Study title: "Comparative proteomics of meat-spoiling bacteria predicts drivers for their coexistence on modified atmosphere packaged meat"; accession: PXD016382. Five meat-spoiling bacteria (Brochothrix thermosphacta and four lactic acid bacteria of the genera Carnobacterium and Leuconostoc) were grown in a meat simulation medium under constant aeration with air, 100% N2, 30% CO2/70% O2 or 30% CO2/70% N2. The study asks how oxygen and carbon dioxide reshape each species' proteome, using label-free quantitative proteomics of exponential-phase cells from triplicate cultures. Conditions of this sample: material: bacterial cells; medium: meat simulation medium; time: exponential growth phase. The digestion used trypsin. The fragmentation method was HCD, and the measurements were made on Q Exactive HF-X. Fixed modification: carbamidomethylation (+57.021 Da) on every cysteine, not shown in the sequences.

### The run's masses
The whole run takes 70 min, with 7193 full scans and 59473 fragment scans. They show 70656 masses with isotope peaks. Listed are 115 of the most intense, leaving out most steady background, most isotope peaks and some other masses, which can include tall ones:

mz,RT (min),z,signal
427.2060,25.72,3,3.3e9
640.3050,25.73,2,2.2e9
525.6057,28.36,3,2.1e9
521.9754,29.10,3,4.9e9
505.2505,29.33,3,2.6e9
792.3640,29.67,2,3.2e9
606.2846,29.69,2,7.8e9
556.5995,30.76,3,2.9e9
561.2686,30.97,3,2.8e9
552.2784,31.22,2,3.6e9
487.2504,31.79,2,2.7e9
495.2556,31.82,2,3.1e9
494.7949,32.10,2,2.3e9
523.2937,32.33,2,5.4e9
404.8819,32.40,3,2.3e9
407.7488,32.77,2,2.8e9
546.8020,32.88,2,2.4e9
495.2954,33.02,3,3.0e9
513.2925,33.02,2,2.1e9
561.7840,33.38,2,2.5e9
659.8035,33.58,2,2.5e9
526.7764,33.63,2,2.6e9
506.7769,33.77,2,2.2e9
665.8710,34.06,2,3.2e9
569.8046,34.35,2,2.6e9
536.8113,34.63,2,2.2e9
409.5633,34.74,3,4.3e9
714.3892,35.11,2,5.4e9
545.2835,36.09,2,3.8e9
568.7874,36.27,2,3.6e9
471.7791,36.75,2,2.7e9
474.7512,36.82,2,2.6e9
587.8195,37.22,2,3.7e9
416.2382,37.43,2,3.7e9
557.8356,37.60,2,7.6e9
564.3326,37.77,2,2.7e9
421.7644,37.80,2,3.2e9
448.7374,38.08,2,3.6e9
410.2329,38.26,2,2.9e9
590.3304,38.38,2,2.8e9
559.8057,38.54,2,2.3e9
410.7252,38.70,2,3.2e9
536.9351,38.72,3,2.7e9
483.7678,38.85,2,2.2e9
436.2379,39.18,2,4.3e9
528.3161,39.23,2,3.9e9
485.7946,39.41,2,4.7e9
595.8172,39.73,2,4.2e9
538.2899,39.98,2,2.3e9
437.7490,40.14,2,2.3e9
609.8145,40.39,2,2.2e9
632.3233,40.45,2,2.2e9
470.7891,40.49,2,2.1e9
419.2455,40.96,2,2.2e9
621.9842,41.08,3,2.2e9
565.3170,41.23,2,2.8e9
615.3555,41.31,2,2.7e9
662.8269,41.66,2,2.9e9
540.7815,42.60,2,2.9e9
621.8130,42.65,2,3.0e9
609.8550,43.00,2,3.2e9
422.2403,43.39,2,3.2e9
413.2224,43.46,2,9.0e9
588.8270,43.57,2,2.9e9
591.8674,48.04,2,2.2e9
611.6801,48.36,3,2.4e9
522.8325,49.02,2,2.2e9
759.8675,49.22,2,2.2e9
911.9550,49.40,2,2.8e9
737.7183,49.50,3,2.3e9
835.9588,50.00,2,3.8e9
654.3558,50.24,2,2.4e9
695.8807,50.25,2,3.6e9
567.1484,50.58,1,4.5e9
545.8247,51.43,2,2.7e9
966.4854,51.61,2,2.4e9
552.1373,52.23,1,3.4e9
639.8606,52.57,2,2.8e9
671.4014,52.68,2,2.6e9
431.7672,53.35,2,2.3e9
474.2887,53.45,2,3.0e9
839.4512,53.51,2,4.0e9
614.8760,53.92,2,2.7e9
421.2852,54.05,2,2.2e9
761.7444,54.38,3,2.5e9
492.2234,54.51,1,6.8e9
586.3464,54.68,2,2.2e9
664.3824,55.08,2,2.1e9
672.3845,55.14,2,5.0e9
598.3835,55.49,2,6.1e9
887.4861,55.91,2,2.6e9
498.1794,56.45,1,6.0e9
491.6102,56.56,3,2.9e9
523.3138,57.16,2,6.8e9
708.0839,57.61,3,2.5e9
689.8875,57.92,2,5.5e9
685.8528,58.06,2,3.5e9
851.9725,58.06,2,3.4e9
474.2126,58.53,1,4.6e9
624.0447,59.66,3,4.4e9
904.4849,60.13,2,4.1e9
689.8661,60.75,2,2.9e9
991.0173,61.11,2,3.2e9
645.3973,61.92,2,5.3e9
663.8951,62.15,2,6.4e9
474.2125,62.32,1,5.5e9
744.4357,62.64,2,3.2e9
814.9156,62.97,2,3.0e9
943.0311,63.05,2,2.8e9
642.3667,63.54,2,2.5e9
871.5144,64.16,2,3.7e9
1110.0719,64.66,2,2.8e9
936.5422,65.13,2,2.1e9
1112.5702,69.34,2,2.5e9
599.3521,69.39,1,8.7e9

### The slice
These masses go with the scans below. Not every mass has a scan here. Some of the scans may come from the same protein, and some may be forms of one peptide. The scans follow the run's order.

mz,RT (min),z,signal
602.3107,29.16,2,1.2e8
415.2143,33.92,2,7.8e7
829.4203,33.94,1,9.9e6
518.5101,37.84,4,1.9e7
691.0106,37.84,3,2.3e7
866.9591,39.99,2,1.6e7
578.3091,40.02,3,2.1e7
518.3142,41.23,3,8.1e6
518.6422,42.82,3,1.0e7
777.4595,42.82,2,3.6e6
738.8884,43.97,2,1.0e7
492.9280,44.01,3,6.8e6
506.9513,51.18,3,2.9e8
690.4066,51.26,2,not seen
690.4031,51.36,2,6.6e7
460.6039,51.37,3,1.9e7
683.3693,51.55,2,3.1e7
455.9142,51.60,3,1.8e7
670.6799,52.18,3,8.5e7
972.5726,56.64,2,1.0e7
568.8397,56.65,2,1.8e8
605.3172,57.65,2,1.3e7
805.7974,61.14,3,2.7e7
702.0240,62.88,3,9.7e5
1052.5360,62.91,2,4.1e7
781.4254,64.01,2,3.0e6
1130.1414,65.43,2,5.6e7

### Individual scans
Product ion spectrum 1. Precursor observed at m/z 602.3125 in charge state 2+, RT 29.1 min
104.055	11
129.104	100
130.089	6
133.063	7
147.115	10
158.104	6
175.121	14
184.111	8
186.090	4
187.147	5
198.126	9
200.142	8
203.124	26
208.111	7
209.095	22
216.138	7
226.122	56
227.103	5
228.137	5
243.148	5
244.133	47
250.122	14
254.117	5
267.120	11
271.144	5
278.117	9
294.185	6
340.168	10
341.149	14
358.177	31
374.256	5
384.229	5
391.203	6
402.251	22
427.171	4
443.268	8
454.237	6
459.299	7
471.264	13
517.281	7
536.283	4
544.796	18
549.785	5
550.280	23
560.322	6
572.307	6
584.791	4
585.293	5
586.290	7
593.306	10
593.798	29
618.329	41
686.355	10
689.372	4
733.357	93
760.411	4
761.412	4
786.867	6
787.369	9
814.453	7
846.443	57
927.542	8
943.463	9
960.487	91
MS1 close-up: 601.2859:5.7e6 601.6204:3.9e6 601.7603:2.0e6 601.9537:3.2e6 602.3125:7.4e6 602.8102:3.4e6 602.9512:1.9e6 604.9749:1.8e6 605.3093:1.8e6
Marked peaks: 175.121 is y1 +R | 402.251 is y3 +NL | 517.281 is y4 +D | 618.329 is y5 +T | 733.357 is y6 +D | 846.443 is y7 +I | 960.487 is y8 +N | 544.796 is y9²⁺ +K | 244.133 is b2 +DK | 358.177 is b3 +N | 471.264 is b4 +I | 586.290 is b5 +D | 943.463 is y8-NH3 | 536.283 is y9-NH3²⁺ | 226.122 is b2-H2O | 227.103 is b2-NH3 | 340.168 is b3-H2O | 341.149 is b3-NH3 | 454.237 is b4-NH3 | 216.138 is a2 | 443.268 is a4 | 593.306 is p-H2O²⁺ | 593.798 is p-NH3²⁺ | 200.142 is NI-CO internal | 228.137 is NI internal | 243.148 is KN internal
Top candidate: DKNIDTDNLR
Confidence in the match: firm, 99%
Source protein: Adenylosuccinate synthetase (purA, A0A2R8A4T9)

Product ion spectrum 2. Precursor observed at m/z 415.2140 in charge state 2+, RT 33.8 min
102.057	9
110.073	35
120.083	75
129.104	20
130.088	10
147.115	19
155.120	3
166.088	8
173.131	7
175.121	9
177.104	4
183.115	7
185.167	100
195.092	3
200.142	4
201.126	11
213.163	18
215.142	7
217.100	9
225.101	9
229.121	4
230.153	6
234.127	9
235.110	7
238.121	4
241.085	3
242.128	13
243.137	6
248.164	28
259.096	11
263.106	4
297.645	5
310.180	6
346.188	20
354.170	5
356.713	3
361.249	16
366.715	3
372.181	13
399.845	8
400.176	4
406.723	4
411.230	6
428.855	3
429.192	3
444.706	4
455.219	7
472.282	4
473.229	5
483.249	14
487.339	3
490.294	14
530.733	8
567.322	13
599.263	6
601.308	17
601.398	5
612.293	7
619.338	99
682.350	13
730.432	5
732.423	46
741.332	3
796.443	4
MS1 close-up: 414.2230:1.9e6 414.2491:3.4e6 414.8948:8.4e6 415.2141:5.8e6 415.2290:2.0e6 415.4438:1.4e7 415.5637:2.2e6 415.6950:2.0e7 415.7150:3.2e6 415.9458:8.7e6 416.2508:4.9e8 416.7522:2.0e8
Marked peaks: 147.115 is y1 +K | 310.180 is y2 +Y | 411.230 is y3 +T | 567.322 is y5 +GV | 682.350 is y6 +D | 263.106 is b2 +FD | 129.104 is y1-H2O | 130.088 is y1-NH3 | 235.110 is a2 | 120.083 is imm F
Top candidate: FDGVTYK
Confidence in the match: firm, 98%
Source protein: Adenylosuccinate synthetase (purA, A0A2R8A4T9)

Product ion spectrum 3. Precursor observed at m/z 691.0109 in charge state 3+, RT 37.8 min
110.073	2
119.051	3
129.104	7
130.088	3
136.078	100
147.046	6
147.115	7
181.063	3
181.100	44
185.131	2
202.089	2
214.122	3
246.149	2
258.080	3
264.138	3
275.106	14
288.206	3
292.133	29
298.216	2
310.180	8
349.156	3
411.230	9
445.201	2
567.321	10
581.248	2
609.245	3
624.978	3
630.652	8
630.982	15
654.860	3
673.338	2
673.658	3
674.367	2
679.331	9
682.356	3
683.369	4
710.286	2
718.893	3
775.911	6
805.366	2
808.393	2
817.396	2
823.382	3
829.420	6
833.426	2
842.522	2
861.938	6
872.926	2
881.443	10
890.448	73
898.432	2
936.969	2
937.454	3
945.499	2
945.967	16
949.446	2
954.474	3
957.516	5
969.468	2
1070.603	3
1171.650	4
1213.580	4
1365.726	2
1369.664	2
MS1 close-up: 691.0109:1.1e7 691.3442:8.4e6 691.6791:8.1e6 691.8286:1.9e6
Against scan 2, the neutral mass is about 1241.60 Da heavier. Shared peaks include that scan's y1, y2, y3, y5 and y6.
Marked peaks: 147.115 is y1 +K | 310.180 is y2 +Y | 411.230 is y3 +T | 567.321 is y5 +GV | 682.356 is y6 +D | 829.420 is y7 +F | 957.516 is y8 +K | 1070.603 is y9 +I | 1171.650 is y10 +T | 654.860 is y11²⁺ +H | 1365.726 is y12 +G | 683.369 is y12²⁺ | 718.893 is y13²⁺ +A | 775.911 is y14²⁺ +N | 833.426 is y15²⁺ +D | 861.938 is y16²⁺ +G | 890.448 is y17²⁺ +G | 954.474 is y18²⁺ +Q | 292.133 is b2 +YQ | 349.156 is b3 +G | 129.104 is y1-H2O | 130.088 is y1-NH3 | 674.367 is y12-H2O²⁺ | 881.443 is y17-H2O²⁺ | 945.967 is y18-NH3²⁺ | 275.106 is b2-NH3 | 264.138 is a2 | 110.073 is imm H | 136.078 is imm Y
Top candidate: YQGGDNAGHTIKFDGVTYK
Confidence in the match: firm, 99%
Source protein: Adenylosuccinate synthetase (purA, A0A2R8A4T9)

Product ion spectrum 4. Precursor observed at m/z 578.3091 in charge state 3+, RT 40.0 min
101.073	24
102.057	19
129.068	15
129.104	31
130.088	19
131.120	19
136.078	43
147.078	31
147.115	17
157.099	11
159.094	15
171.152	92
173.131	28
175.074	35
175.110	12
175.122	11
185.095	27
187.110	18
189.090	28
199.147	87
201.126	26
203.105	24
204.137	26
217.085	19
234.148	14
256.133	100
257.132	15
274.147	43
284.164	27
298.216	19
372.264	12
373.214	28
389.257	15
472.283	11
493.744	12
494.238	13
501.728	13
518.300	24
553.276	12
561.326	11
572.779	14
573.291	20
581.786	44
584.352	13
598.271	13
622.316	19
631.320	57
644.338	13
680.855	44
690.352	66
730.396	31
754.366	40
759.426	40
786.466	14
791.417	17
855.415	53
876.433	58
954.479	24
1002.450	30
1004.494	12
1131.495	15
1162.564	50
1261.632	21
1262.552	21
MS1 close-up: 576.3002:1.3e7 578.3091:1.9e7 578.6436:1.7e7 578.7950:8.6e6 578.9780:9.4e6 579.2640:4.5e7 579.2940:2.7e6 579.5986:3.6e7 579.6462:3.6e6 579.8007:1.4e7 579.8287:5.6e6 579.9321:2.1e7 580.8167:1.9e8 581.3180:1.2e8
Marked peaks: 147.115 is y1 +K | 204.137 is y2 +G | 389.257 is y4 +GK | 518.300 is y5 +E | 690.352 is y7 +GD | 876.433 is y8 +W | 1004.494 is y9 +Q | 553.276 is y10²⁺ +T | 1162.564 is y11 +G | 581.786 is y11²⁺ | 1261.632 is y12 +V | 631.320 is y12²⁺ | 680.855 is y13²⁺ +V | 730.396 is y14²⁺ +V | 175.074 is b2 +SS | 274.147 is b3 +V | 373.214 is b4 +V | 472.283 is b5 +V | 129.104 is y1-H2O | 130.088 is y1-NH3 | 187.110 is y2-NH3 | 493.744 is y9-H2O²⁺ | 494.238 is y9-NH3²⁺ | 572.779 is y11-H2O²⁺ | 622.316 is y12-H2O²⁺ | 256.133 is b3-H2O | 147.078 is a2 | 157.099 is VG internal | 171.152 is VV-CO internal | 199.147 is VV internal | 298.216 is VVV internal | 101.073 is imm Q | 102.057 is imm E | 159.094 is imm W
Top candidate: SSVVVVGTQWGDEGKGK
Confidence in the match: firm, 99%
Source protein: Adenylosuccinate synthetase (purA, A0A2R8A4T9)

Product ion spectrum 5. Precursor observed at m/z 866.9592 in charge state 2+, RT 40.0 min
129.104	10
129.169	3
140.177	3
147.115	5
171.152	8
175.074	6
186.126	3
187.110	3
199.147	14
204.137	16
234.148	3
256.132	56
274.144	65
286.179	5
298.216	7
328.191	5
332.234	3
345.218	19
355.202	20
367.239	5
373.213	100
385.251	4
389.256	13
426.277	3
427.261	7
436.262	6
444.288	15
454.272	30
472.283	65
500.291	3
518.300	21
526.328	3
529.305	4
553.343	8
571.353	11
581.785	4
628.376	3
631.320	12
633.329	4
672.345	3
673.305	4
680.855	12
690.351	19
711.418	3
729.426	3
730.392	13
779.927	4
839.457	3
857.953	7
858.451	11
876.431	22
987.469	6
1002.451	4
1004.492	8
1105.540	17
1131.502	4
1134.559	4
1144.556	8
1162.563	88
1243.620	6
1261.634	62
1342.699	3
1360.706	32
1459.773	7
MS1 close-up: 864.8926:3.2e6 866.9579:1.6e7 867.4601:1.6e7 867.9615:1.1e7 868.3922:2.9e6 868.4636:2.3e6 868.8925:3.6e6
Same neutral mass as scan 4, in a different charge state and at about the same time. Recurring here: that scan's y8, y9, y11, y11²⁺, y12, y12²⁺, y13²⁺ and y14²⁺.
Marked peaks: 147.115 is y1 +K | 204.137 is y2 +G | 332.234 is y3 +K | 389.256 is y4 +G | 518.300 is y5 +E | 633.329 is y6 +D | 690.351 is y7 +G | 876.431 is y8 +W | 1004.492 is y9 +Q | 1105.540 is y10 +T | 1162.563 is y11 +G | 581.785 is y11²⁺ | 1261.634 is y12 +V | 631.320 is y12²⁺ | 1360.706 is y13 +V | 680.855 is y13²⁺ | 1459.773 is y14 +V | 730.392 is y14²⁺ | 779.927 is y15²⁺ +V | 175.074 is b2 +SS | 274.144 is b3 +V | 373.213 is b4 +V | 472.283 is b5 +V | 571.353 is b6 +V | 628.376 is b7 +G | 729.426 is b8 +T | 129.104 is y1-H2O | 186.126 is y2-H2O | 187.110 is y2-NH3 | 500.291 is y5-H2O | 987.469 is y9-NH3 | 1144.556 is y11-H2O | 1243.620 is y12-H2O | 1342.699 is y13-H2O | 672.345 is y13-NH3²⁺ | 256.132 is b3-H2O | 355.202 is b4-H2O | 454.272 is b5-H2O | 553.343 is b6-H2O | 711.418 is b8-H2O | 345.218 is a4 | 444.288 is a5 | 857.953 is p-H2O²⁺ | 858.451 is p-NH3²⁺ | 171.152 is VV-CO internal | 199.147 is VV internal | 286.179 is SVV internal | 298.216 is VVV internal | 385.251 is SVVV internal
Top candidate: SSVVVVGTQWGDEGKGK
Confidence in the match: firm, 99%
Source protein: Adenylosuccinate synthetase (purA, A0A2R8A4T9)

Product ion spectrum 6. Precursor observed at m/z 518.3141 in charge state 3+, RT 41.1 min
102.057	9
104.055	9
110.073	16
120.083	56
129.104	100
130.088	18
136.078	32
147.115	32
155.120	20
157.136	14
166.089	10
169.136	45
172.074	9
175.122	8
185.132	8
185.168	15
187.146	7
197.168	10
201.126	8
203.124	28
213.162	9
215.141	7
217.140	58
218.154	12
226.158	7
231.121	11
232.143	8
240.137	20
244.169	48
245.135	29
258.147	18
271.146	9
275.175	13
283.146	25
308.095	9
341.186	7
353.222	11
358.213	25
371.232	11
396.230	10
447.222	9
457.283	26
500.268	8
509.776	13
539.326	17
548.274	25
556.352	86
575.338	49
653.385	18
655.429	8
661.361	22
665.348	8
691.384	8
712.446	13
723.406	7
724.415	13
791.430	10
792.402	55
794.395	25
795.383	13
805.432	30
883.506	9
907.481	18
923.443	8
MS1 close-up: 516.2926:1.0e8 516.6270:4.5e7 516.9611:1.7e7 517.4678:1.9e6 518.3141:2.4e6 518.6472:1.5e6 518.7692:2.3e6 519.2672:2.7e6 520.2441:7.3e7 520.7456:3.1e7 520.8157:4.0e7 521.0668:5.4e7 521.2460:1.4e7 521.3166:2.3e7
Marked peaks: 147.115 is y1 +K | 244.169 is y2 +P | 358.213 is y3 +N | 457.283 is y4 +V | 556.352 is y5 +V | 655.429 is y6 +V | 712.446 is y7 +G | 883.506 is y9 +GN | 258.147 is b2 +EK | 371.232 is b3 +I | 129.104 is y1-H2O | 130.088 is y1-NH3 | 226.158 is y2-H2O | 341.186 is y3-NH3 | 240.137 is b2-H2O | 353.222 is b3-H2O | 539.326 is b5-H2O | 102.057 is a1 | 271.146 is NGV internal
Top candidate: EKISVIGNGVVVNPK
Confidence in the match: firm, 99%
Source protein: Adenylosuccinate synthetase (purA, A0A2R8A4T9)

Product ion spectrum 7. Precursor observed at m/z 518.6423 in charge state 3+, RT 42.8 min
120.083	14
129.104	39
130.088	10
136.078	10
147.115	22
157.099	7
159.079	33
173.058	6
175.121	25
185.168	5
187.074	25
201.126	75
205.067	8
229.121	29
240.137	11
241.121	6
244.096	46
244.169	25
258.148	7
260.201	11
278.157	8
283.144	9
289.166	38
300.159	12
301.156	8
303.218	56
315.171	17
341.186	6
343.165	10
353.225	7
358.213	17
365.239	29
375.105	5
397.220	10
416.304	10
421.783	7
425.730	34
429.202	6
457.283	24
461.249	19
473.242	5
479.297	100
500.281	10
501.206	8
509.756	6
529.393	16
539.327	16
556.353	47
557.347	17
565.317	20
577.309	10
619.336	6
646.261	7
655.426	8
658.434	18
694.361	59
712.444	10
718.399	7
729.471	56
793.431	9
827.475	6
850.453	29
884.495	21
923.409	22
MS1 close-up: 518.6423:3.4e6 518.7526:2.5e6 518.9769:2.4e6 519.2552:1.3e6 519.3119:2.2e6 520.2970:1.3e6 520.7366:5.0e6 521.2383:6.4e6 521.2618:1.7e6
Relative to scan 6, this peptide measures about 0.98 Da heavier. Shared peaks include scan 6's b2, y1, y2, y3, y4, y5, y6 and y7. Moved by the same mass: scan 6's y9 to 884.495.
Marked peaks: 147.115 is y1 +K | 244.169 is y2 +P | 358.213 is y3 +N | 457.283 is y4 +V | 556.353 is y5 +V | 655.426 is y6 +V | 712.444 is y7 +G | 827.475 is y8 +N(+0.98) | 884.495 is y9 +G | 258.148 is b2 +EK | 129.104 is y1-H2O | 130.088 is y1-NH3 | 341.186 is y3-NH3 | 240.137 is b2-H2O | 241.121 is b2-NH3 | 353.225 is b3-H2O | 539.327 is b5-H2O
Top candidate: EKISVIGN(+0.98)GVVVNPK
Confidence in the match: firm, 99%
Source protein: Adenylosuccinate synthetase (purA, A0A2R8A4T9)

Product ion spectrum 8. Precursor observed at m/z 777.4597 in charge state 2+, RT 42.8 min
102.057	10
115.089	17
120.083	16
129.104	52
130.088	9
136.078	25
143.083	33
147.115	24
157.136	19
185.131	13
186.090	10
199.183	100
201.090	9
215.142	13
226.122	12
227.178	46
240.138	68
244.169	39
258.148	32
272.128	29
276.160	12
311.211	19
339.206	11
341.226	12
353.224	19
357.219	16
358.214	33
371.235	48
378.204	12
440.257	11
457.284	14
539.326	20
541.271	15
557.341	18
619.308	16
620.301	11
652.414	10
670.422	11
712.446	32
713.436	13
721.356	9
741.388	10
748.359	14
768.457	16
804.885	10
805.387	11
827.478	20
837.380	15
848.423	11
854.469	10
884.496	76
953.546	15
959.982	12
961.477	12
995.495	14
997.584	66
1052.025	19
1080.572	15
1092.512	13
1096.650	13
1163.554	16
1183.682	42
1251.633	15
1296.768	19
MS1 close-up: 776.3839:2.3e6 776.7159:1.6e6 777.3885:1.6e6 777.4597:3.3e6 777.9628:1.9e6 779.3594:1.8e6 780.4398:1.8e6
Same neutral mass as scan 7, at another charge and at about the same time. The peaks in common include scan 7's b2, y1, y2, y3, y4, y7, y8 and y9.
Marked peaks: 147.115 is y1 +K | 244.169 is y2 +P | 358.214 is y3 +N | 457.284 is y4 +V | 712.446 is y7 +GVV | 827.478 is y8 +N(+0.98) | 884.496 is y9 +G | 997.584 is y10 +I | 1096.650 is y11 +V | 1183.682 is y12 +S | 1296.768 is y13 +I | 258.148 is b2 +EK | 371.235 is b3 +I | 557.341 is b5 +SV | 670.422 is b6 +I | 129.104 is y1-H2O | 130.088 is y1-NH3 | 240.138 is b2-H2O | 353.224 is b3-H2O | 440.257 is b4-H2O | 539.326 is b5-H2O | 652.414 is b6-H2O | 102.057 is a1 | 768.457 is p-H2O²⁺ | 272.128 is N(+0.98)GV internal | 357.219 is SVIG internal
Top candidate: EKISVIGN(+0.98)GVVVNPK
Confidence in the match: firm, 98%
Source protein: Adenylosuccinate synthetase (purA, A0A2R8A4T9)

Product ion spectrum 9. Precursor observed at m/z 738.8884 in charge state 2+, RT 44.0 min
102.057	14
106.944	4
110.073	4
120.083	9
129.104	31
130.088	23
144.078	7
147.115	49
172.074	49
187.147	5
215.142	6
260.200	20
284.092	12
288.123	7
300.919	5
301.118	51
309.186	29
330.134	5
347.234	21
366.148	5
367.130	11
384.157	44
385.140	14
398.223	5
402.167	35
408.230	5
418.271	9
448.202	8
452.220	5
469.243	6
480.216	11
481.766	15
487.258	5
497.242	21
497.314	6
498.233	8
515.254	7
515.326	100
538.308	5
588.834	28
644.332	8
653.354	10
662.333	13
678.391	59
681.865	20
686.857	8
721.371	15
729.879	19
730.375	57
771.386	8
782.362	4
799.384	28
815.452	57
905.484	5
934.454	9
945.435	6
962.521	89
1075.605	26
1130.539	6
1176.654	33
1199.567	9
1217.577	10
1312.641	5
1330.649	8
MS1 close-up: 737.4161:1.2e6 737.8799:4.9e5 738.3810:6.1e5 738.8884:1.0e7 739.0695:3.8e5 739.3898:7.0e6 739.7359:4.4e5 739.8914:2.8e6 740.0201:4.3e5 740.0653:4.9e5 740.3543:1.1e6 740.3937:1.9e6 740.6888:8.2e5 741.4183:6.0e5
Marked peaks: 147.115 is y1 +K | 260.200 is y2 +L | 347.234 is y3 +S | 418.271 is y4 +A | 515.326 is y5 +P | 678.391 is y6 +Y | 815.452 is y7 +H | 408.230 is y7²⁺ | 962.521 is y8 +F | 481.766 is y8²⁺ | 1075.605 is y9 +I | 538.308 is y9²⁺ | 1176.654 is y10 +T | 588.834 is y10²⁺ | 653.354 is y11²⁺ +E | 681.865 is y12²⁺ +G | 172.074 is b2 +NG | 301.118 is b3 +E | 402.167 is b4 +T | 515.254 is b5 +I | 799.384 is b7 +FH | 1130.539 is b10 +YPA | 1217.577 is b11 +S | 1330.649 is b12 +L | 129.104 is y1-H2O | 130.088 is y1-NH3 | 497.314 is y5-H2O | 284.092 is b3-NH3 | 384.157 is b4-H2O | 385.140 is b4-NH3 | 497.242 is b5-H2O | 782.362 is b7-NH3 | 1199.567 is b11-H2O | 1312.641 is b12-H2O | 144.078 is a2 | 487.258 is a5 | 771.386 is a7 | 729.879 is p-H2O²⁺ | 730.375 is p-NH3²⁺ | 187.147 is TI-CO internal | 215.142 is TI internal | 288.123 is GET internal | 398.223 is IFH internal | 448.202 is FHY internal | 102.057 is imm E | 110.073 is imm H | 120.083 is imm F
Top candidate: NGETIFHYPASLK
Confidence in the match: firm, 99%
Source protein: Adenylosuccinate synthetase (purA, A0A2R8A4T9)

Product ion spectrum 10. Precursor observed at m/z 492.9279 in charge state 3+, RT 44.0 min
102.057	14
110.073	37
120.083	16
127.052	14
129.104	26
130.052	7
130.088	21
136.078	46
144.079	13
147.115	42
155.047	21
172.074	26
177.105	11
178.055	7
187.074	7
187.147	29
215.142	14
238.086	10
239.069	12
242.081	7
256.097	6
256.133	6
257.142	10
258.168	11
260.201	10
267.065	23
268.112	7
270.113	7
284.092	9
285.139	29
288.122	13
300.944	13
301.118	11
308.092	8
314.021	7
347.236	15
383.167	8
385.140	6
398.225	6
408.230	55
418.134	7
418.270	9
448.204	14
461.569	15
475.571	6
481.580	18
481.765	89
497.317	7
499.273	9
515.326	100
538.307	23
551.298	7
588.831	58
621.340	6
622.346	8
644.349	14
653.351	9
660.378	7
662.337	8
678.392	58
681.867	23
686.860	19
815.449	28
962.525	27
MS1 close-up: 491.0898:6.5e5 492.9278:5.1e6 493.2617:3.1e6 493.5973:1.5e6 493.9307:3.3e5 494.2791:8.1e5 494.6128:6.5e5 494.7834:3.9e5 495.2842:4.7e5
The same neutral mass as scan 9, at another charge and at about the same time. The peaks in common include scan 9's y7, y7²⁺, y8, y8²⁺, y9²⁺, y10²⁺, y11²⁺ and y12²⁺.
Marked peaks: 147.115 is y1 +K | 260.201 is y2 +L | 347.236 is y3 +S | 418.270 is y4 +A | 515.326 is y5 +P | 258.168 is y5²⁺ | 678.392 is y6 +Y | 815.449 is y7 +H | 408.230 is y7²⁺ | 962.525 is y8 +F | 481.765 is y8²⁺ | 538.307 is y9²⁺ +I | 588.831 is y10²⁺ +T | 653.351 is y11²⁺ +E | 681.867 is y12²⁺ +G | 172.074 is b2 +NG | 301.118 is b3 +E | 129.104 is y1-H2O | 130.088 is y1-NH3 | 497.317 is y5-H2O | 660.378 is y6-H2O | 644.349 is y11-H2O²⁺ | 155.047 is b2-NH3 | 284.092 is b3-NH3 | 385.140 is b4-NH3 | 144.079 is a2 | 187.074 is GE internal | 187.147 is TI-CO internal | 215.142 is TI internal | 256.133 is PAS internal | 257.142 is FH-CO internal | 270.113 is GET-H2O internal | 285.139 is FH internal | 288.122 is GET internal | 398.225 is IFH internal | 448.204 is FHY internal | 499.273 is TIFH internal | 102.057 is imm E | 110.073 is imm H | 120.083 is imm F | 136.078 is imm Y
Top candidate: NGETIFHYPASLK
Confidence in the match: firm, 99%
Source protein: Adenylosuccinate synthetase (purA, A0A2R8A4T9)

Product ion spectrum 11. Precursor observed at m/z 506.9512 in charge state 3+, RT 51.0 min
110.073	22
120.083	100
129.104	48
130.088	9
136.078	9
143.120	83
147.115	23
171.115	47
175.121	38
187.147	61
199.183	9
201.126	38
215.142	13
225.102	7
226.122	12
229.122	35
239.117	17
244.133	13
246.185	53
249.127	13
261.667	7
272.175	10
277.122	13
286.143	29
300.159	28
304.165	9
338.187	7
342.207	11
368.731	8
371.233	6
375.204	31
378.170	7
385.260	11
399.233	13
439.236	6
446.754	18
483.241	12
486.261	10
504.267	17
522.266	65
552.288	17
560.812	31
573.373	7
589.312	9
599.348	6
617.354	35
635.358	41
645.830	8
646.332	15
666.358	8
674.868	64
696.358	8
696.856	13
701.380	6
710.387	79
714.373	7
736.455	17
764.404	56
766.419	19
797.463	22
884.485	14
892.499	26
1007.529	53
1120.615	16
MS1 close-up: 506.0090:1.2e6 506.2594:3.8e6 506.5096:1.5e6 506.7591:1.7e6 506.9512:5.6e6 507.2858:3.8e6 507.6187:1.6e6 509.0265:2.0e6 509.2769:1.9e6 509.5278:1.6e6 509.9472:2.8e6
Marked peaks: 175.121 is y1 +R | 304.165 is y2 +E | 375.204 is y3 +A | 635.358 is y5 +IF | 764.404 is y6 +E | 892.499 is y7 +K | 446.754 is y7²⁺ | 1007.529 is y8 +D | 504.267 is y8²⁺ | 1120.615 is y9 +L | 560.812 is y9²⁺ | 617.354 is y10²⁺ +L | 674.868 is y11²⁺ +D | 710.387 is y12²⁺ +A | 171.115 is b2 +VA | 286.143 is b3 +D | 399.233 is b4 +L | 884.485 is b8 | 666.358 is y11-NH3²⁺ | 701.380 is y12-H2O²⁺ | 143.120 is a2 | 371.233 is a4 | 201.126 is DL-CO internal | 229.122 is DL internal | 244.133 is DK internal | 300.159 is ADL internal | 342.207 is DLL internal | 486.261 is LDKE internal | 120.083 is imm F
Top candidate: VADLLDKEIFAER
Confidence in the match: firm, 99%
Source protein: Adenylosuccinate synthetase (purA, A0A2R8A4T9)

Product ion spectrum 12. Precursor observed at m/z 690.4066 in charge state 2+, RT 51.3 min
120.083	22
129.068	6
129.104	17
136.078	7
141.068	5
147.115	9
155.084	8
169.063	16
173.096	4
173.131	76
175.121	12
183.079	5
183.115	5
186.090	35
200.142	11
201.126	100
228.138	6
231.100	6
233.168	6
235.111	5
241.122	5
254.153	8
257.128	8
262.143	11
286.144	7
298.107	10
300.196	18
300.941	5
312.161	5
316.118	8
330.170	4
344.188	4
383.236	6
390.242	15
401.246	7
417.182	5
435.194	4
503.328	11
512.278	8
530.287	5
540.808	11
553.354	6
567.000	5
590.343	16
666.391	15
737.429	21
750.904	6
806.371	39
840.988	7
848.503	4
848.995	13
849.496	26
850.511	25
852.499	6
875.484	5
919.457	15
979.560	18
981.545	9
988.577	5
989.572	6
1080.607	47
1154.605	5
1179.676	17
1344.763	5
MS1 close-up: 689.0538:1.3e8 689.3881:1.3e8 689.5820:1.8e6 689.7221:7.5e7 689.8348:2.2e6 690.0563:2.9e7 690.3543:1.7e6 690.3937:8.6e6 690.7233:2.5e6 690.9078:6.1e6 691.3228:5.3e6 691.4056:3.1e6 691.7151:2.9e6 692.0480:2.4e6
Marked peaks: 147.115 is y1 +K | 262.143 is y2 +D | 390.242 is y3 +K | 503.328 is y4 +L | 666.391 is y5 +Y | 737.429 is y6 +A | 850.511 is y7 +L | 979.560 is y8 +E | 1080.607 is y9 +T | 540.808 is y9²⁺ | 1179.676 is y10 +V | 590.343 is y10²⁺ | 201.126 is b2 +SL | 300.196 is b3 +V | 401.246 is b4 +T | 530.287 is b5 +E | 129.104 is y1-H2O | 183.115 is b2-H2O | 383.236 is b4-H2O | 512.278 is b5-H2O | 173.131 is a2 | 231.100 is TE internal | 235.111 is AY internal | 312.161 is VTE-H2O internal | 330.170 is VTE internal | 344.188 is TEL internal | 136.078 is imm Y
Top candidate: SLVTELAYLKDK
Confidence in the match: good, 90%
Source protein: Adenylosuccinate synthetase (purA, A0A2R8A4T9)

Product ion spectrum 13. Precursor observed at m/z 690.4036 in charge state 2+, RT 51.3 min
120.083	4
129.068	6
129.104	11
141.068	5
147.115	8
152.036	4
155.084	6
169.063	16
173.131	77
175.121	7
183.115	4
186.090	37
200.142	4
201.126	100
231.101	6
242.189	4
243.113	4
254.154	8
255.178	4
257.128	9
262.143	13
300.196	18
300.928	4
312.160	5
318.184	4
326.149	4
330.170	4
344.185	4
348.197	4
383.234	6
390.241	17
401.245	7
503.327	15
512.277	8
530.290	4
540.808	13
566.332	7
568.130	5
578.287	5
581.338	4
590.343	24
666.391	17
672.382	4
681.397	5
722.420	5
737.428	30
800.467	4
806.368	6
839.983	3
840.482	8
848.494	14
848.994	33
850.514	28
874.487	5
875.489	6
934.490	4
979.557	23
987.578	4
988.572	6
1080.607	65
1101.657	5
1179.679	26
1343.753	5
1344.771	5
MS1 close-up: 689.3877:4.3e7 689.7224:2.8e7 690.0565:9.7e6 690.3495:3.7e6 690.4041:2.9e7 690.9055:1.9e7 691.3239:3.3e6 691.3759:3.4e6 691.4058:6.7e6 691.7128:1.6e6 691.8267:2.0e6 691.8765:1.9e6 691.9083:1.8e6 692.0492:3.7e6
The same precursor as scan 12 and at about the same time. Recurring here: scan 12's y5, y6, y7, y8, y9, y9²⁺, y10 and y10²⁺.
Marked peaks: 147.115 is y1 +K | 262.143 is y2 +D | 390.241 is y3 +K | 503.327 is y4 +L | 666.391 is y5 +Y | 737.428 is y6 +A | 850.514 is y7 +L | 979.557 is y8 +E | 1080.607 is y9 +T | 540.808 is y9²⁺ | 1179.679 is y10 +V | 590.343 is y10²⁺ | 201.126 is b2 +SL | 300.196 is b3 +V | 401.245 is b4 +T | 530.290 is b5 +E | 129.104 is y1-H2O | 581.338 is y10-H2O²⁺ | 183.115 is b2-H2O | 383.234 is b4-H2O | 512.277 is b5-H2O | 173.131 is a2 | 681.397 is p-H2O²⁺ | 231.101 is TE internal | 242.189 is LK internal | 312.160 is VTE-H2O internal | 330.170 is VTE internal | 344.185 is TEL internal | 348.197 is LAY internal
Top candidate: SLVTELAYLKDK
Confidence in the match: firm, 99%
Source protein: Adenylosuccinate synthetase (purA, A0A2R8A4T9)

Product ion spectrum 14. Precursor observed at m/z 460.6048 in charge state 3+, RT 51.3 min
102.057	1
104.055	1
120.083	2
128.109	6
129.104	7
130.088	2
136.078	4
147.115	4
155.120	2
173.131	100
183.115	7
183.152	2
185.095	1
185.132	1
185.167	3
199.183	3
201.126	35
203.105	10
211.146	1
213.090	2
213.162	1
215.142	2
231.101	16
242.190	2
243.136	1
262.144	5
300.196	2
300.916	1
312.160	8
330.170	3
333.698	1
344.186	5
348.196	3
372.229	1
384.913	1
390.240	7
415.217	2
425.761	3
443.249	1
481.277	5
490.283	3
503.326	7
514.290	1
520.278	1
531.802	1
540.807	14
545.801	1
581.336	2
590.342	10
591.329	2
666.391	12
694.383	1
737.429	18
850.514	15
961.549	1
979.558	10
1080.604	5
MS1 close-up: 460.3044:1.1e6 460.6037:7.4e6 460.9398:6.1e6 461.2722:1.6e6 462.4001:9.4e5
The same neutral mass as scan 13, at another charge and at about the same time. The peaks in common include that scan's y4, y5, y6, y7, y8, y9, y9²⁺ and y10²⁺.
Marked peaks: 147.115 is y1 +K | 262.144 is y2 +D | 390.240 is y3 +K | 503.326 is y4 +L | 666.391 is y5 +Y | 333.698 is y5²⁺ | 737.429 is y6 +A | 850.514 is y7 +L | 425.761 is y7²⁺ | 979.558 is y8 +E | 490.283 is y8²⁺ | 1080.604 is y9 +T | 540.807 is y9²⁺ | 590.342 is y10²⁺ +V | 201.126 is b2 +SL | 300.196 is b3 +V | 129.104 is y1-H2O | 130.088 is y1-NH3 | 372.229 is y3-H2O | 961.549 is y8-H2O | 481.277 is y8-H2O²⁺ | 531.802 is y9-H2O²⁺ | 581.336 is y10-H2O²⁺ | 183.115 is b2-H2O | 173.131 is a2 | 185.132 is LA internal | 185.167 is LV-CO internal | 203.105 is TE-CO internal | 213.090 is TE-H2O internal | 213.162 is LV internal | 215.142 is EL-CO internal | 231.101 is TE internal | 242.190 is LK internal | 243.136 is EL internal | 312.160 is VTE-H2O internal | 330.170 is VTE internal | 344.186 is TEL internal | 348.196 is LAY internal | 102.057 is imm E | 136.078 is imm Y
Top candidate: SLVTELAYLKDK
Confidence in the match: firm, 99%
Source protein: Adenylosuccinate synthetase (purA, A0A2R8A4T9)

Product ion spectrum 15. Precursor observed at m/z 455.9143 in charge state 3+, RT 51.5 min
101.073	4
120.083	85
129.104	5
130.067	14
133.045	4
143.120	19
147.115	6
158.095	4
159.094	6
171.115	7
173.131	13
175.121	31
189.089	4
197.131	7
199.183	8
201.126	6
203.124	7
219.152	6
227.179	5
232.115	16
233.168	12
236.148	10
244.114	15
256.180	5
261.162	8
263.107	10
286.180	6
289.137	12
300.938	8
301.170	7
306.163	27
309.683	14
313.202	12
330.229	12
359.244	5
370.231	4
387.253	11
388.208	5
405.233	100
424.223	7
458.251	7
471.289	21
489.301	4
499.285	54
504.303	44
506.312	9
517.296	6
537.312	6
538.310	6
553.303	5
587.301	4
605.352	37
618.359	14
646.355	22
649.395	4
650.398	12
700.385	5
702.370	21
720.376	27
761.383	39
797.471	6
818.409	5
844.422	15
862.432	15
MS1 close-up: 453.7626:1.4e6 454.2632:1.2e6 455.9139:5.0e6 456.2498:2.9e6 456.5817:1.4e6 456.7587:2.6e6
Marked peaks: 175.121 is y1 +R | 306.163 is y2 +M | 405.233 is y3 +V | 504.303 is y4 +V | 605.352 is y5 +T | 720.376 is y6 +D | 256.180 is b2 +RV | 313.202 is b3 +G | 499.285 is b4 +W | 646.355 is b5 +F | 761.383 is b6 +D | 862.432 is b7 +T | 158.095 is y1-NH3 | 289.137 is y2-NH3 | 388.208 is y3-NH3 | 702.370 is y6-H2O | 844.422 is b7-H2O | 587.301 is b10-H2O²⁺ | 471.289 is a4 | 618.359 is a5 | 173.131 is TV-CO internal | 201.126 is TV internal | 263.107 is FD internal | 120.083 is imm F | 159.094 is imm W
Top candidate: RVGWFDTVVMR
Confidence in the match: firm, 99%
Source protein: Adenylosuccinate synthetase (purA, A0A2R8A4T9)
Likely co-fragmented peptide: IFLIYGGK, 2+, precursor 455.78. Ions: 147.115 is y1 | 261.162 is b2 | 424.223 is y4 | 537.312 is y5 | 650.398 is b5 | 797.471 is y7

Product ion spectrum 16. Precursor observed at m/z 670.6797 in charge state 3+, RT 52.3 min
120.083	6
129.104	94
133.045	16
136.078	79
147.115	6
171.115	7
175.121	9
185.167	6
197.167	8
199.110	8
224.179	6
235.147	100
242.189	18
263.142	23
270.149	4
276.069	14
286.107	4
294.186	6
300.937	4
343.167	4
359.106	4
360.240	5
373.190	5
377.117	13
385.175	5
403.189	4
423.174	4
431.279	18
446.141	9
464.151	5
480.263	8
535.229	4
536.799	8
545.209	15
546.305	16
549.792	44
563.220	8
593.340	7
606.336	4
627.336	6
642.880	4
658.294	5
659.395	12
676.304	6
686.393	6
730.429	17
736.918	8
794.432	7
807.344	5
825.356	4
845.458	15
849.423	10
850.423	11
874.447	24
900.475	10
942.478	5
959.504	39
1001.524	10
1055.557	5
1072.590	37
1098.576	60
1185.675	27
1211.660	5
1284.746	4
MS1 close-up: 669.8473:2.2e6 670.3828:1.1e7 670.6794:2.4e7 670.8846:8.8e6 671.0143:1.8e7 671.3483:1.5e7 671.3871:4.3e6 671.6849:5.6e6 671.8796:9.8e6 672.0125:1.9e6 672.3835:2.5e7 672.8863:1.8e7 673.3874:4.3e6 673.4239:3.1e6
Marked peaks: 175.121 is y1 +R | 360.240 is y3 +GK | 431.279 is y4 +A | 546.305 is y5 +D | 659.395 is y6 +L | 730.429 is y7 +A | 845.458 is y8 +D | 959.504 is y9 +N | 1072.590 is y10 +L | 536.799 is y10²⁺ | 1185.675 is y11 +I | 593.340 is y11²⁺ | 1284.746 is y12 +V | 642.880 is y12²⁺ | 686.393 is y13²⁺ +S | 736.918 is y14²⁺ +T | 794.432 is y15²⁺ +D | 874.447 is y16²⁺ +C | 263.142 is b2 +YV | 423.174 is b3 +C | 825.356 is b7 | 942.478 is y9-NH3 | 1055.557 is y10-NH3 | 807.344 is b7-H2O | 235.147 is a2 | 276.069 is CD internal | 343.167 is LND internal | 359.106 is CDT-H2O internal | 377.117 is CDT internal | 403.189 is DTSV internal | 464.151 is CDTS internal | 133.045 is imm C(cam) | 136.078 is imm Y
Top candidate: YVCDTSVILNDALDAGKR
Confidence in the match: firm, 99%
Source protein: Adenylosuccinate synthetase (purA, A0A2R8A4T9)
Likely co-fragmented peptide: KLPTSSVFWFK, 2+, precursor 670.38. Ions: 147.115 is y1 | 242.189 is b2 | 294.186 is y2 | 627.336 is y4 | 900.475 is y7 | 1001.524 is y8 | 1098.576 is y9 | 1211.660 is y10

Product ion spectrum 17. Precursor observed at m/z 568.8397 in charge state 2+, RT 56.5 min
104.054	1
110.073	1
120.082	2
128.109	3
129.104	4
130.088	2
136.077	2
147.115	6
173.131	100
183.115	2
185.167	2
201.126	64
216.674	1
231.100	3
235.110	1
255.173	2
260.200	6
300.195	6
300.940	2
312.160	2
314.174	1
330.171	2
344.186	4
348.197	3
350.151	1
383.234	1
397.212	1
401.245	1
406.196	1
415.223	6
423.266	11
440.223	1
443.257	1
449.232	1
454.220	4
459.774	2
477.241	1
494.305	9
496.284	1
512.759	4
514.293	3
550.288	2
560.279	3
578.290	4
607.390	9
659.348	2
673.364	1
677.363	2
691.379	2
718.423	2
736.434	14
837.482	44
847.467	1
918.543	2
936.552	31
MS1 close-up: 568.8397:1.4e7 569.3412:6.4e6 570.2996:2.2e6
Against scan 14, this peptide measures about 243.13 Da lighter. The peaks in common include scan 14's b2, b3 and y1. Shifted by that mass: scan 14's y4 to 260.200 (y2 here), y5 to 423.266 (y3 here), y6 to 494.305 (y4 here), y7 to 607.390 (y5 here), y8 to 736.434 (y6 here).
Marked peaks: 147.115 is y1 +K | 260.200 is y2 +L | 423.266 is y3 +Y | 494.305 is y4 +A | 607.390 is y5 +L | 736.434 is y6 +E | 837.482 is y7 +T | 936.552 is y8 +V | 201.126 is b2 +SL | 300.195 is b3 +V | 401.245 is b4 +T | 129.104 is y1-H2O | 130.088 is y1-NH3 | 718.423 is y6-H2O | 918.543 is y8-H2O | 459.774 is y8-H2O²⁺ | 183.115 is b2-H2O | 383.234 is b4-H2O | 173.131 is a2 | 231.100 is TE internal | 235.110 is AY internal | 312.160 is VTE-H2O internal | 314.174 is ELA internal | 330.171 is VTE internal | 344.186 is TEL internal | 348.197 is LAY internal | 415.223 is TELA internal | 443.257 is LVTE internal | 477.241 is ELAY internal | 136.077 is imm Y
Top candidate: SLVTELAYLK
Confidence in the match: firm, 99%
Source protein: Adenylosuccinate synthetase (purA, A0A2R8A4T9)

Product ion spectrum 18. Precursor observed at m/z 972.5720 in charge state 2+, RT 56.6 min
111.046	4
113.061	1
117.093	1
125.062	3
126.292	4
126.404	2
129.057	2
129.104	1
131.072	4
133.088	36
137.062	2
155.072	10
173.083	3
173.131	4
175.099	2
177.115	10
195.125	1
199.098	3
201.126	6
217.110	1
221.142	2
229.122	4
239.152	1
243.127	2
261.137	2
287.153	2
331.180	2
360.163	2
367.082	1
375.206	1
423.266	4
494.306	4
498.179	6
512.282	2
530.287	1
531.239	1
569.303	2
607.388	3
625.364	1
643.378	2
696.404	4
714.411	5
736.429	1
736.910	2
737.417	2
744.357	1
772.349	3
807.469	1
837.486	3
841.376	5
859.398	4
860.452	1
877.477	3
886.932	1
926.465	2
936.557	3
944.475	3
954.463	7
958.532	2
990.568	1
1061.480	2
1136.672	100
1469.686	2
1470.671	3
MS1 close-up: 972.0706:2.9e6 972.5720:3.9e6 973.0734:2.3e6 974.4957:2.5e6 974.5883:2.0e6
Marked peaks: 423.266 is y3 +YLK | 494.306 is y4 +A | 607.388 is y5 +L | 736.429 is y6 +E | 837.486 is y7 +T | 936.557 is y8 +V | 1136.672 is y10 +SL | 129.104 is y1-H2O | 990.568 is b10-H2O
Top candidate: NGVVVNPKSLVTELAYLK
Confidence in the match: tentative, 40%
Source protein: Adenylosuccinate synthetase (purA, A0A2R8A4T9), if the peptide is right

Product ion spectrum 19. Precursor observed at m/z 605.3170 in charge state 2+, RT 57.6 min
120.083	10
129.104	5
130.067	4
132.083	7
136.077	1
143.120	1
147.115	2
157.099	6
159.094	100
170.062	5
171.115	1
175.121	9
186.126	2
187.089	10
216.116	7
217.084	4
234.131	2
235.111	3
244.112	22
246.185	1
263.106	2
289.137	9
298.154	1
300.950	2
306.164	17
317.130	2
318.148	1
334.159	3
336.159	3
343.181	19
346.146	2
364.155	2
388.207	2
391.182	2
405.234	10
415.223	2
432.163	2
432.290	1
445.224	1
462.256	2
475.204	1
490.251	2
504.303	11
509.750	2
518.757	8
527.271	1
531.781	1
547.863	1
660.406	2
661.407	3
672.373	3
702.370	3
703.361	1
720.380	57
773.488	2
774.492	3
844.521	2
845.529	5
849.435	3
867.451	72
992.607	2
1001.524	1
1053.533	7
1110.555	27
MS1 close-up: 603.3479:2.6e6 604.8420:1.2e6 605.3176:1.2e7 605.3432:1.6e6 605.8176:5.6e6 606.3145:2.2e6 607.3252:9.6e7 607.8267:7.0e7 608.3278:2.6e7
Compared with scan 15, this peptide measures about 156.10 Da lighter. Recurring here: scan 15's y1, y2, y3, y4 and y6. Moved by the same mass: that scan's b3 to 157.099 (b2 here), b4 to 343.181 (b3 here), b5 to 490.251 (b4 here).
Marked peaks: 175.121 is y1 +R | 306.164 is y2 +M | 405.234 is y3 +V | 504.303 is y4 +V | 720.380 is y6 +DT | 867.451 is y7 +F | 1053.533 is y8 +W | 527.271 is y8²⁺ | 1110.555 is y9 +G | 157.099 is b2 +VG | 343.181 is b3 +W | 490.251 is b4 +F | 289.137 is y2-NH3 | 388.207 is y3-NH3 | 702.370 is y6-H2O | 849.435 is y7-H2O | 518.757 is y8-NH3²⁺ | 129.104 is a2 | 462.256 is a4 | 216.116 is GW-CO internal | 217.084 is DT internal | 235.111 is FD-CO internal | 244.112 is GW internal | 263.106 is FD internal | 334.159 is WF internal | 346.146 is FDT-H2O internal | 364.155 is FDT internal | 391.182 is GWF internal | 415.223 is DTVV internal | 120.083 is imm F | 159.094 is imm W
Top candidate: VGWFDTVVMR
Confidence in the match: firm, 99%
Source protein: Adenylosuccinate synthetase (purA, A0A2R8A4T9)

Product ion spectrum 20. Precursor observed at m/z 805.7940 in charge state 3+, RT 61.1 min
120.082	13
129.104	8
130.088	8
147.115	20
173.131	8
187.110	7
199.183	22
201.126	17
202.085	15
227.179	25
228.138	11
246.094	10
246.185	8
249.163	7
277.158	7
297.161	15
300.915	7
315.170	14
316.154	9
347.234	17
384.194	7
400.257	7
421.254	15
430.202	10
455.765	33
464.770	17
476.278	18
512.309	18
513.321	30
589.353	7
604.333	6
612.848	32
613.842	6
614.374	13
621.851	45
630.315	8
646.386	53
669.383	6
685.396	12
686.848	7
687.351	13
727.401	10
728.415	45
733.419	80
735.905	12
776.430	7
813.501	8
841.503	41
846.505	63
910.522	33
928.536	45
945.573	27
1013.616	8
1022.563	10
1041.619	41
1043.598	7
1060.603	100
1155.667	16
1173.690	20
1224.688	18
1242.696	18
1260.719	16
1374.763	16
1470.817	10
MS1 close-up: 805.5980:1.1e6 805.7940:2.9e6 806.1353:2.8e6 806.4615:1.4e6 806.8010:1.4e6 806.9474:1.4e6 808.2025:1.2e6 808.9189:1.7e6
Marked peaks: 147.115 is y1 +K | 246.185 is y2 +V | 347.234 is y3 +T | 476.278 is y4 +E | 646.386 is y6 +GL | 733.419 is y7 +S | 846.505 is y8 +L | 945.573 is y9 +V | 1060.603 is y10 +D | 1173.690 is y11 +I | 1260.719 is y12 +S | 1374.763 is y13 +N | 513.321 is b5 | 614.374 is b6 +T | 728.415 is b7 +N | 841.503 is b8 +L | 421.254 is b8²⁺ | 928.536 is b9 +S | 464.770 is b9²⁺ | 1041.619 is b10 +L | 1155.667 is b11 +N | 1242.696 is b12 +S | 621.851 is b12²⁺ | 1470.817 is b14 +ID | 735.905 is b14²⁺ | 129.104 is y1-H2O | 130.088 is y1-NH3 | 120.082 is b2-NH3²⁺ | 910.522 is b9-H2O | 455.765 is b9-H2O²⁺ | 512.309 is b10-H2O²⁺ | 1224.688 is b12-H2O | 612.848 is b12-H2O²⁺ | 669.383 is b13-H2O²⁺ | 727.401 is b14-NH3²⁺ | 813.501 is a8 | 173.131 is LS-CO internal | 187.110 is VS internal | 201.126 is LS internal | 202.085 is NS internal | 228.138 is NL internal | 297.161 is NLS-H2O internal | 315.170 is NLS internal | 316.154 is SID internal | 430.202 is NSID internal
Top candidate: RVSGITNLSLNSIDVLSGLETVK
Confidence in the match: good, 90%
Source protein: Adenylosuccinate synthetase (purA, A0A2R8A4T9)

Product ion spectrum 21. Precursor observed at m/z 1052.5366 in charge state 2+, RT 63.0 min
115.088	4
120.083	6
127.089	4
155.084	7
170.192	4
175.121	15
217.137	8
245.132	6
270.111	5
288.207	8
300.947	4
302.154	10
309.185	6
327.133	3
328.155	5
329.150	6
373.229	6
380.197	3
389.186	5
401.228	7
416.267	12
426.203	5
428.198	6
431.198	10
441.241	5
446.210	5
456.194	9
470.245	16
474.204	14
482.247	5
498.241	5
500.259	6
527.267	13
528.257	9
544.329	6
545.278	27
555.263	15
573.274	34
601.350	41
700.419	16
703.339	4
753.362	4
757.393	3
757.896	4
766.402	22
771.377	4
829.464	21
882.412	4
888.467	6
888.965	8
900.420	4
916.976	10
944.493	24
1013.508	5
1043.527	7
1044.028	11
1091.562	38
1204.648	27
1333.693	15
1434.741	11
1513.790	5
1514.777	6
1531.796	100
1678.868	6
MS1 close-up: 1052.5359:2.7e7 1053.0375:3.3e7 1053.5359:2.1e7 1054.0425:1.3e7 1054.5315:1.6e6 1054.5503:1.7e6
Marked peaks: 175.121 is y1 +R | 288.207 is y2 +I | 416.267 is y3 +Q | 544.329 is y4 +Q | 601.350 is y5 +G | 700.419 is y6 +V | 829.464 is y7 +E | 944.493 is y8 +D | 1091.562 is y9 +F | 1204.648 is y10 +L | 1333.693 is y11 +E | 1434.741 is y12 +T | 1531.796 is y13 +P | 766.402 is y13²⁺ | 1678.868 is y14 +F | 888.467 is y15²⁺ +P | 916.976 is y16²⁺ +G | 329.150 is b4 | 426.203 is b5 +P | 573.274 is b6 +F | 771.377 is b8 +PT | 900.420 is b9 +E | 1013.508 is b10 +L | 1513.790 is y13-H2O | 1514.777 is y13-NH3 | 757.393 is y13-H2O²⁺ | 555.263 is b6-H2O | 753.362 is b8-H2O | 882.412 is b9-H2O | 545.278 is a6 | 1043.527 is p-H2O²⁺ | 1044.028 is p-NH3²⁺ | 127.089 is GP-CO internal | 155.084 is GP internal | 217.137 is PF-CO internal | 245.132 is PF internal | 270.111 is DGP internal | 302.154 is GPF internal | 327.133 is GDGP internal | 328.155 is PTE internal | 441.241 is PTEL internal | 703.339 is PTELFD internal | 120.083 is imm F | 757.896 is y13-H2O²⁺ isotope | 888.965 is y15²⁺ isotope
Top candidate: VGDGPFPTELFDEVGQQIR
Confidence in the match: firm, 99%
Source protein: Adenylosuccinate synthetase (purA, A0A2R8A4T9)

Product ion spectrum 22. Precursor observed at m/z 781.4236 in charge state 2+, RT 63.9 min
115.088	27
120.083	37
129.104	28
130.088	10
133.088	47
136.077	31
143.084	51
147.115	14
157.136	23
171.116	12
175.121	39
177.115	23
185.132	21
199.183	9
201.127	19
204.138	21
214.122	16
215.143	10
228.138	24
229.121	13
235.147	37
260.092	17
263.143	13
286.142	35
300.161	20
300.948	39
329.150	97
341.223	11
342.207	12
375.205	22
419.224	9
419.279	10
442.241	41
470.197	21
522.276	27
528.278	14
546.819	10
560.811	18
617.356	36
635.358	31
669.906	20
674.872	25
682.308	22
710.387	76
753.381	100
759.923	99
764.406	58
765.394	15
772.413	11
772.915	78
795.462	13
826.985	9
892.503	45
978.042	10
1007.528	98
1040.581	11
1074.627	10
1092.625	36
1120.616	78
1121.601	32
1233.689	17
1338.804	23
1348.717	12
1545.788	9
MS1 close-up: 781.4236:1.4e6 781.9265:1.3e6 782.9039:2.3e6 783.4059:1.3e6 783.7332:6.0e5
Compared with scan 11, the neutral mass is about 43.00 Da heavier. Shared peaks include scan 11's y6, y7, y8, y9, y9²⁺, y10²⁺, y11²⁺ and y12²⁺. Moved by the same mass: scan 11's b2 to 214.122, b3 to 329.150, b4 to 442.241.
Marked peaks: 175.121 is y1 +R | 375.205 is y3 +AE | 522.276 is y4 +F | 635.358 is y5 +I | 764.406 is y6 +E | 892.503 is y7 +K | 1007.528 is y8 +D | 1120.616 is y9 +L | 560.811 is y9²⁺ | 1233.689 is y10 +L | 617.356 is y10²⁺ | 1348.717 is y11 +D | 674.872 is y11²⁺ | 710.387 is y12²⁺ +A | 143.084 is b1 +(+43.01)-V | 214.122 is b2 +A | 329.150 is b3 +D | 442.241 is b4 +L | 1040.581 is b9 | 115.088 is a1 | 772.413 is p-H2O²⁺ | 772.915 is p-NH3²⁺ | 201.127 is DL-CO internal | 229.121 is DL internal | 300.161 is ADL internal | 342.207 is DLL internal | 120.083 is imm F
Top candidate: (+43.01)-VADLLDKEIFAER
Confidence in the match: good, 90%
Source protein: Adenylosuccinate synthetase (purA, A0A2R8A4T9)

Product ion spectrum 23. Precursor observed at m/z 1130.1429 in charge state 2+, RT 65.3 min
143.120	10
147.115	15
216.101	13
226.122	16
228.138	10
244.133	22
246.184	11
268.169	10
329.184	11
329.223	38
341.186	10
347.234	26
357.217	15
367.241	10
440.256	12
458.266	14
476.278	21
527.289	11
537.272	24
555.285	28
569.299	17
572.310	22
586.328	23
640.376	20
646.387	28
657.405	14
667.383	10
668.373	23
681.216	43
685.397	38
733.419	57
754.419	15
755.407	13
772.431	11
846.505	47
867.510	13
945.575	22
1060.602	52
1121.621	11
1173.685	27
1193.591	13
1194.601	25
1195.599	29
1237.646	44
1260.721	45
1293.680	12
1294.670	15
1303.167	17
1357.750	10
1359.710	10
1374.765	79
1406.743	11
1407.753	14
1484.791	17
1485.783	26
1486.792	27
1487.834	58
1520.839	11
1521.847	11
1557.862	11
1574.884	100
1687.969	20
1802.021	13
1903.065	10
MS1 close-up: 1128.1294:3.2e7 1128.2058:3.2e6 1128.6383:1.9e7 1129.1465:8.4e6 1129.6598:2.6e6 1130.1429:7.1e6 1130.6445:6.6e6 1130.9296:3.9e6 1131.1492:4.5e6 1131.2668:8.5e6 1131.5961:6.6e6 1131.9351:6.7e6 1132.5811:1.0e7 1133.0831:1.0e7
Compared with scan 20, the neutral mass is about 156.09 Da lighter. Shared peaks include that scan's y6, y7, y8, y9, y10, y11, y12 and y13. Moved by the same mass: that scan's b8 to 685.397 (b7 here), b9 to 772.431 (b8 here).
Marked peaks: 147.115 is y1 +K | 246.184 is y2 +V | 347.234 is y3 +T | 476.278 is y4 +E | 646.387 is y6 +GL | 733.419 is y7 +S | 846.505 is y8 +L | 945.575 is y9 +V | 1060.602 is y10 +D | 1173.685 is y11 +I | 1260.721 is y12 +S | 1374.765 is y13 +N | 1574.884 is y15 +SL | 1687.969 is y16 +L | 1802.021 is y17 +N | 1903.065 is y18 +T | 244.133 is b3 +VSG | 357.217 is b4 +I | 458.266 is b5 +T | 572.310 is b6 +N | 685.397 is b7 +L | 772.431 is b8 +S | 329.223 is y3-H2O | 1357.750 is y13-NH3 | 1557.862 is y15-NH3 | 226.122 is b3-H2O | 440.256 is b5-H2O | 555.285 is b6-NH3 | 667.383 is b7-H2O | 668.373 is b7-NH3 | 754.419 is b8-H2O | 755.407 is b8-NH3 | 867.510 is b9-H2O | 657.405 is a7 | 1121.621 is p-NH3²⁺ | 216.101 is TN internal | 228.138 is NL internal | 329.184 is ITN internal
Top candidate: VSGITNLSLNSIDVLSGLETVK
Confidence in the match: firm, 99%
Source protein: Adenylosuccinate synthetase (purA, A0A2R8A4T9)

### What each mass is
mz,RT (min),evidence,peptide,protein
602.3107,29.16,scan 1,DKNIDTDNLR,purA
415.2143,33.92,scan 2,FDGVTYK,purA
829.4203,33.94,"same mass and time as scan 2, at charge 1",FDGVTYK,purA
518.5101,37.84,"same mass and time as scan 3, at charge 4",YQGGDNAGHTIKFDGVTYK,purA
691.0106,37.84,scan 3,YQGGDNAGHTIKFDGVTYK,purA
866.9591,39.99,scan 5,SSVVVVGTQWGDEGKGK,purA
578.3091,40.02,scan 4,SSVVVVGTQWGDEGKGK,purA
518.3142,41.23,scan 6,EKISVIGNGVVVNPK,purA
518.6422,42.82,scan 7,EKISVIGN(+0.98)GVVVNPK,purA
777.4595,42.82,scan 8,EKISVIGN(+0.98)GVVVNPK,purA
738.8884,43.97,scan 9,NGETIFHYPASLK,purA
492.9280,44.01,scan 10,NGETIFHYPASLK,purA
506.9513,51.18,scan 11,VADLLDKEIFAER,purA
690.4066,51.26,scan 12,SLVTELAYLKDK,purA
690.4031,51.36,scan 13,SLVTELAYLKDK,purA
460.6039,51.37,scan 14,SLVTELAYLKDK,purA
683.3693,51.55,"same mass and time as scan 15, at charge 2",RVGWFDTVVMR,purA
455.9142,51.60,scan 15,RVGWFDTVVMR,purA
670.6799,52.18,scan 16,YVCDTSVILNDALDAGKR,purA
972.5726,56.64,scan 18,NGVVVNPKSLVTELAYLK (only a guess),"purA, if the peptide is right"
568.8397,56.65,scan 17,SLVTELAYLK,purA
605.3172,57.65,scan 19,VGWFDTVVMR,purA
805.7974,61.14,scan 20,RVSGITNLSLNSIDVLSGLETVK,purA
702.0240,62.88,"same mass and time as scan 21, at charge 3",VGDGPFPTELFDEVGQQIR,purA
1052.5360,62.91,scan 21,VGDGPFPTELFDEVGQQIR,purA
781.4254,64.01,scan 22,(+43.01)-VADLLDKEIFAER,purA
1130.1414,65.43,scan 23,VSGITNLSLNSIDVLSGLETVK,purA

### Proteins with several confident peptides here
- Scans 1, 2, 3, 4, 5, 6, 7, 8, 9, 10, 11, 12, 13, 14, 15, 16, 17, 19, 20, 21, 22 and 23: 15 peptides of Adenylosuccinate synthetase (purA, A0A2R8A4T9). These scans cover residues 2-18, 33-51, 63-97, 147-159, 199-216, 272-290, 305-315, 319-341 and 349-361 of its 430 residues. Scan 18 may belong here too.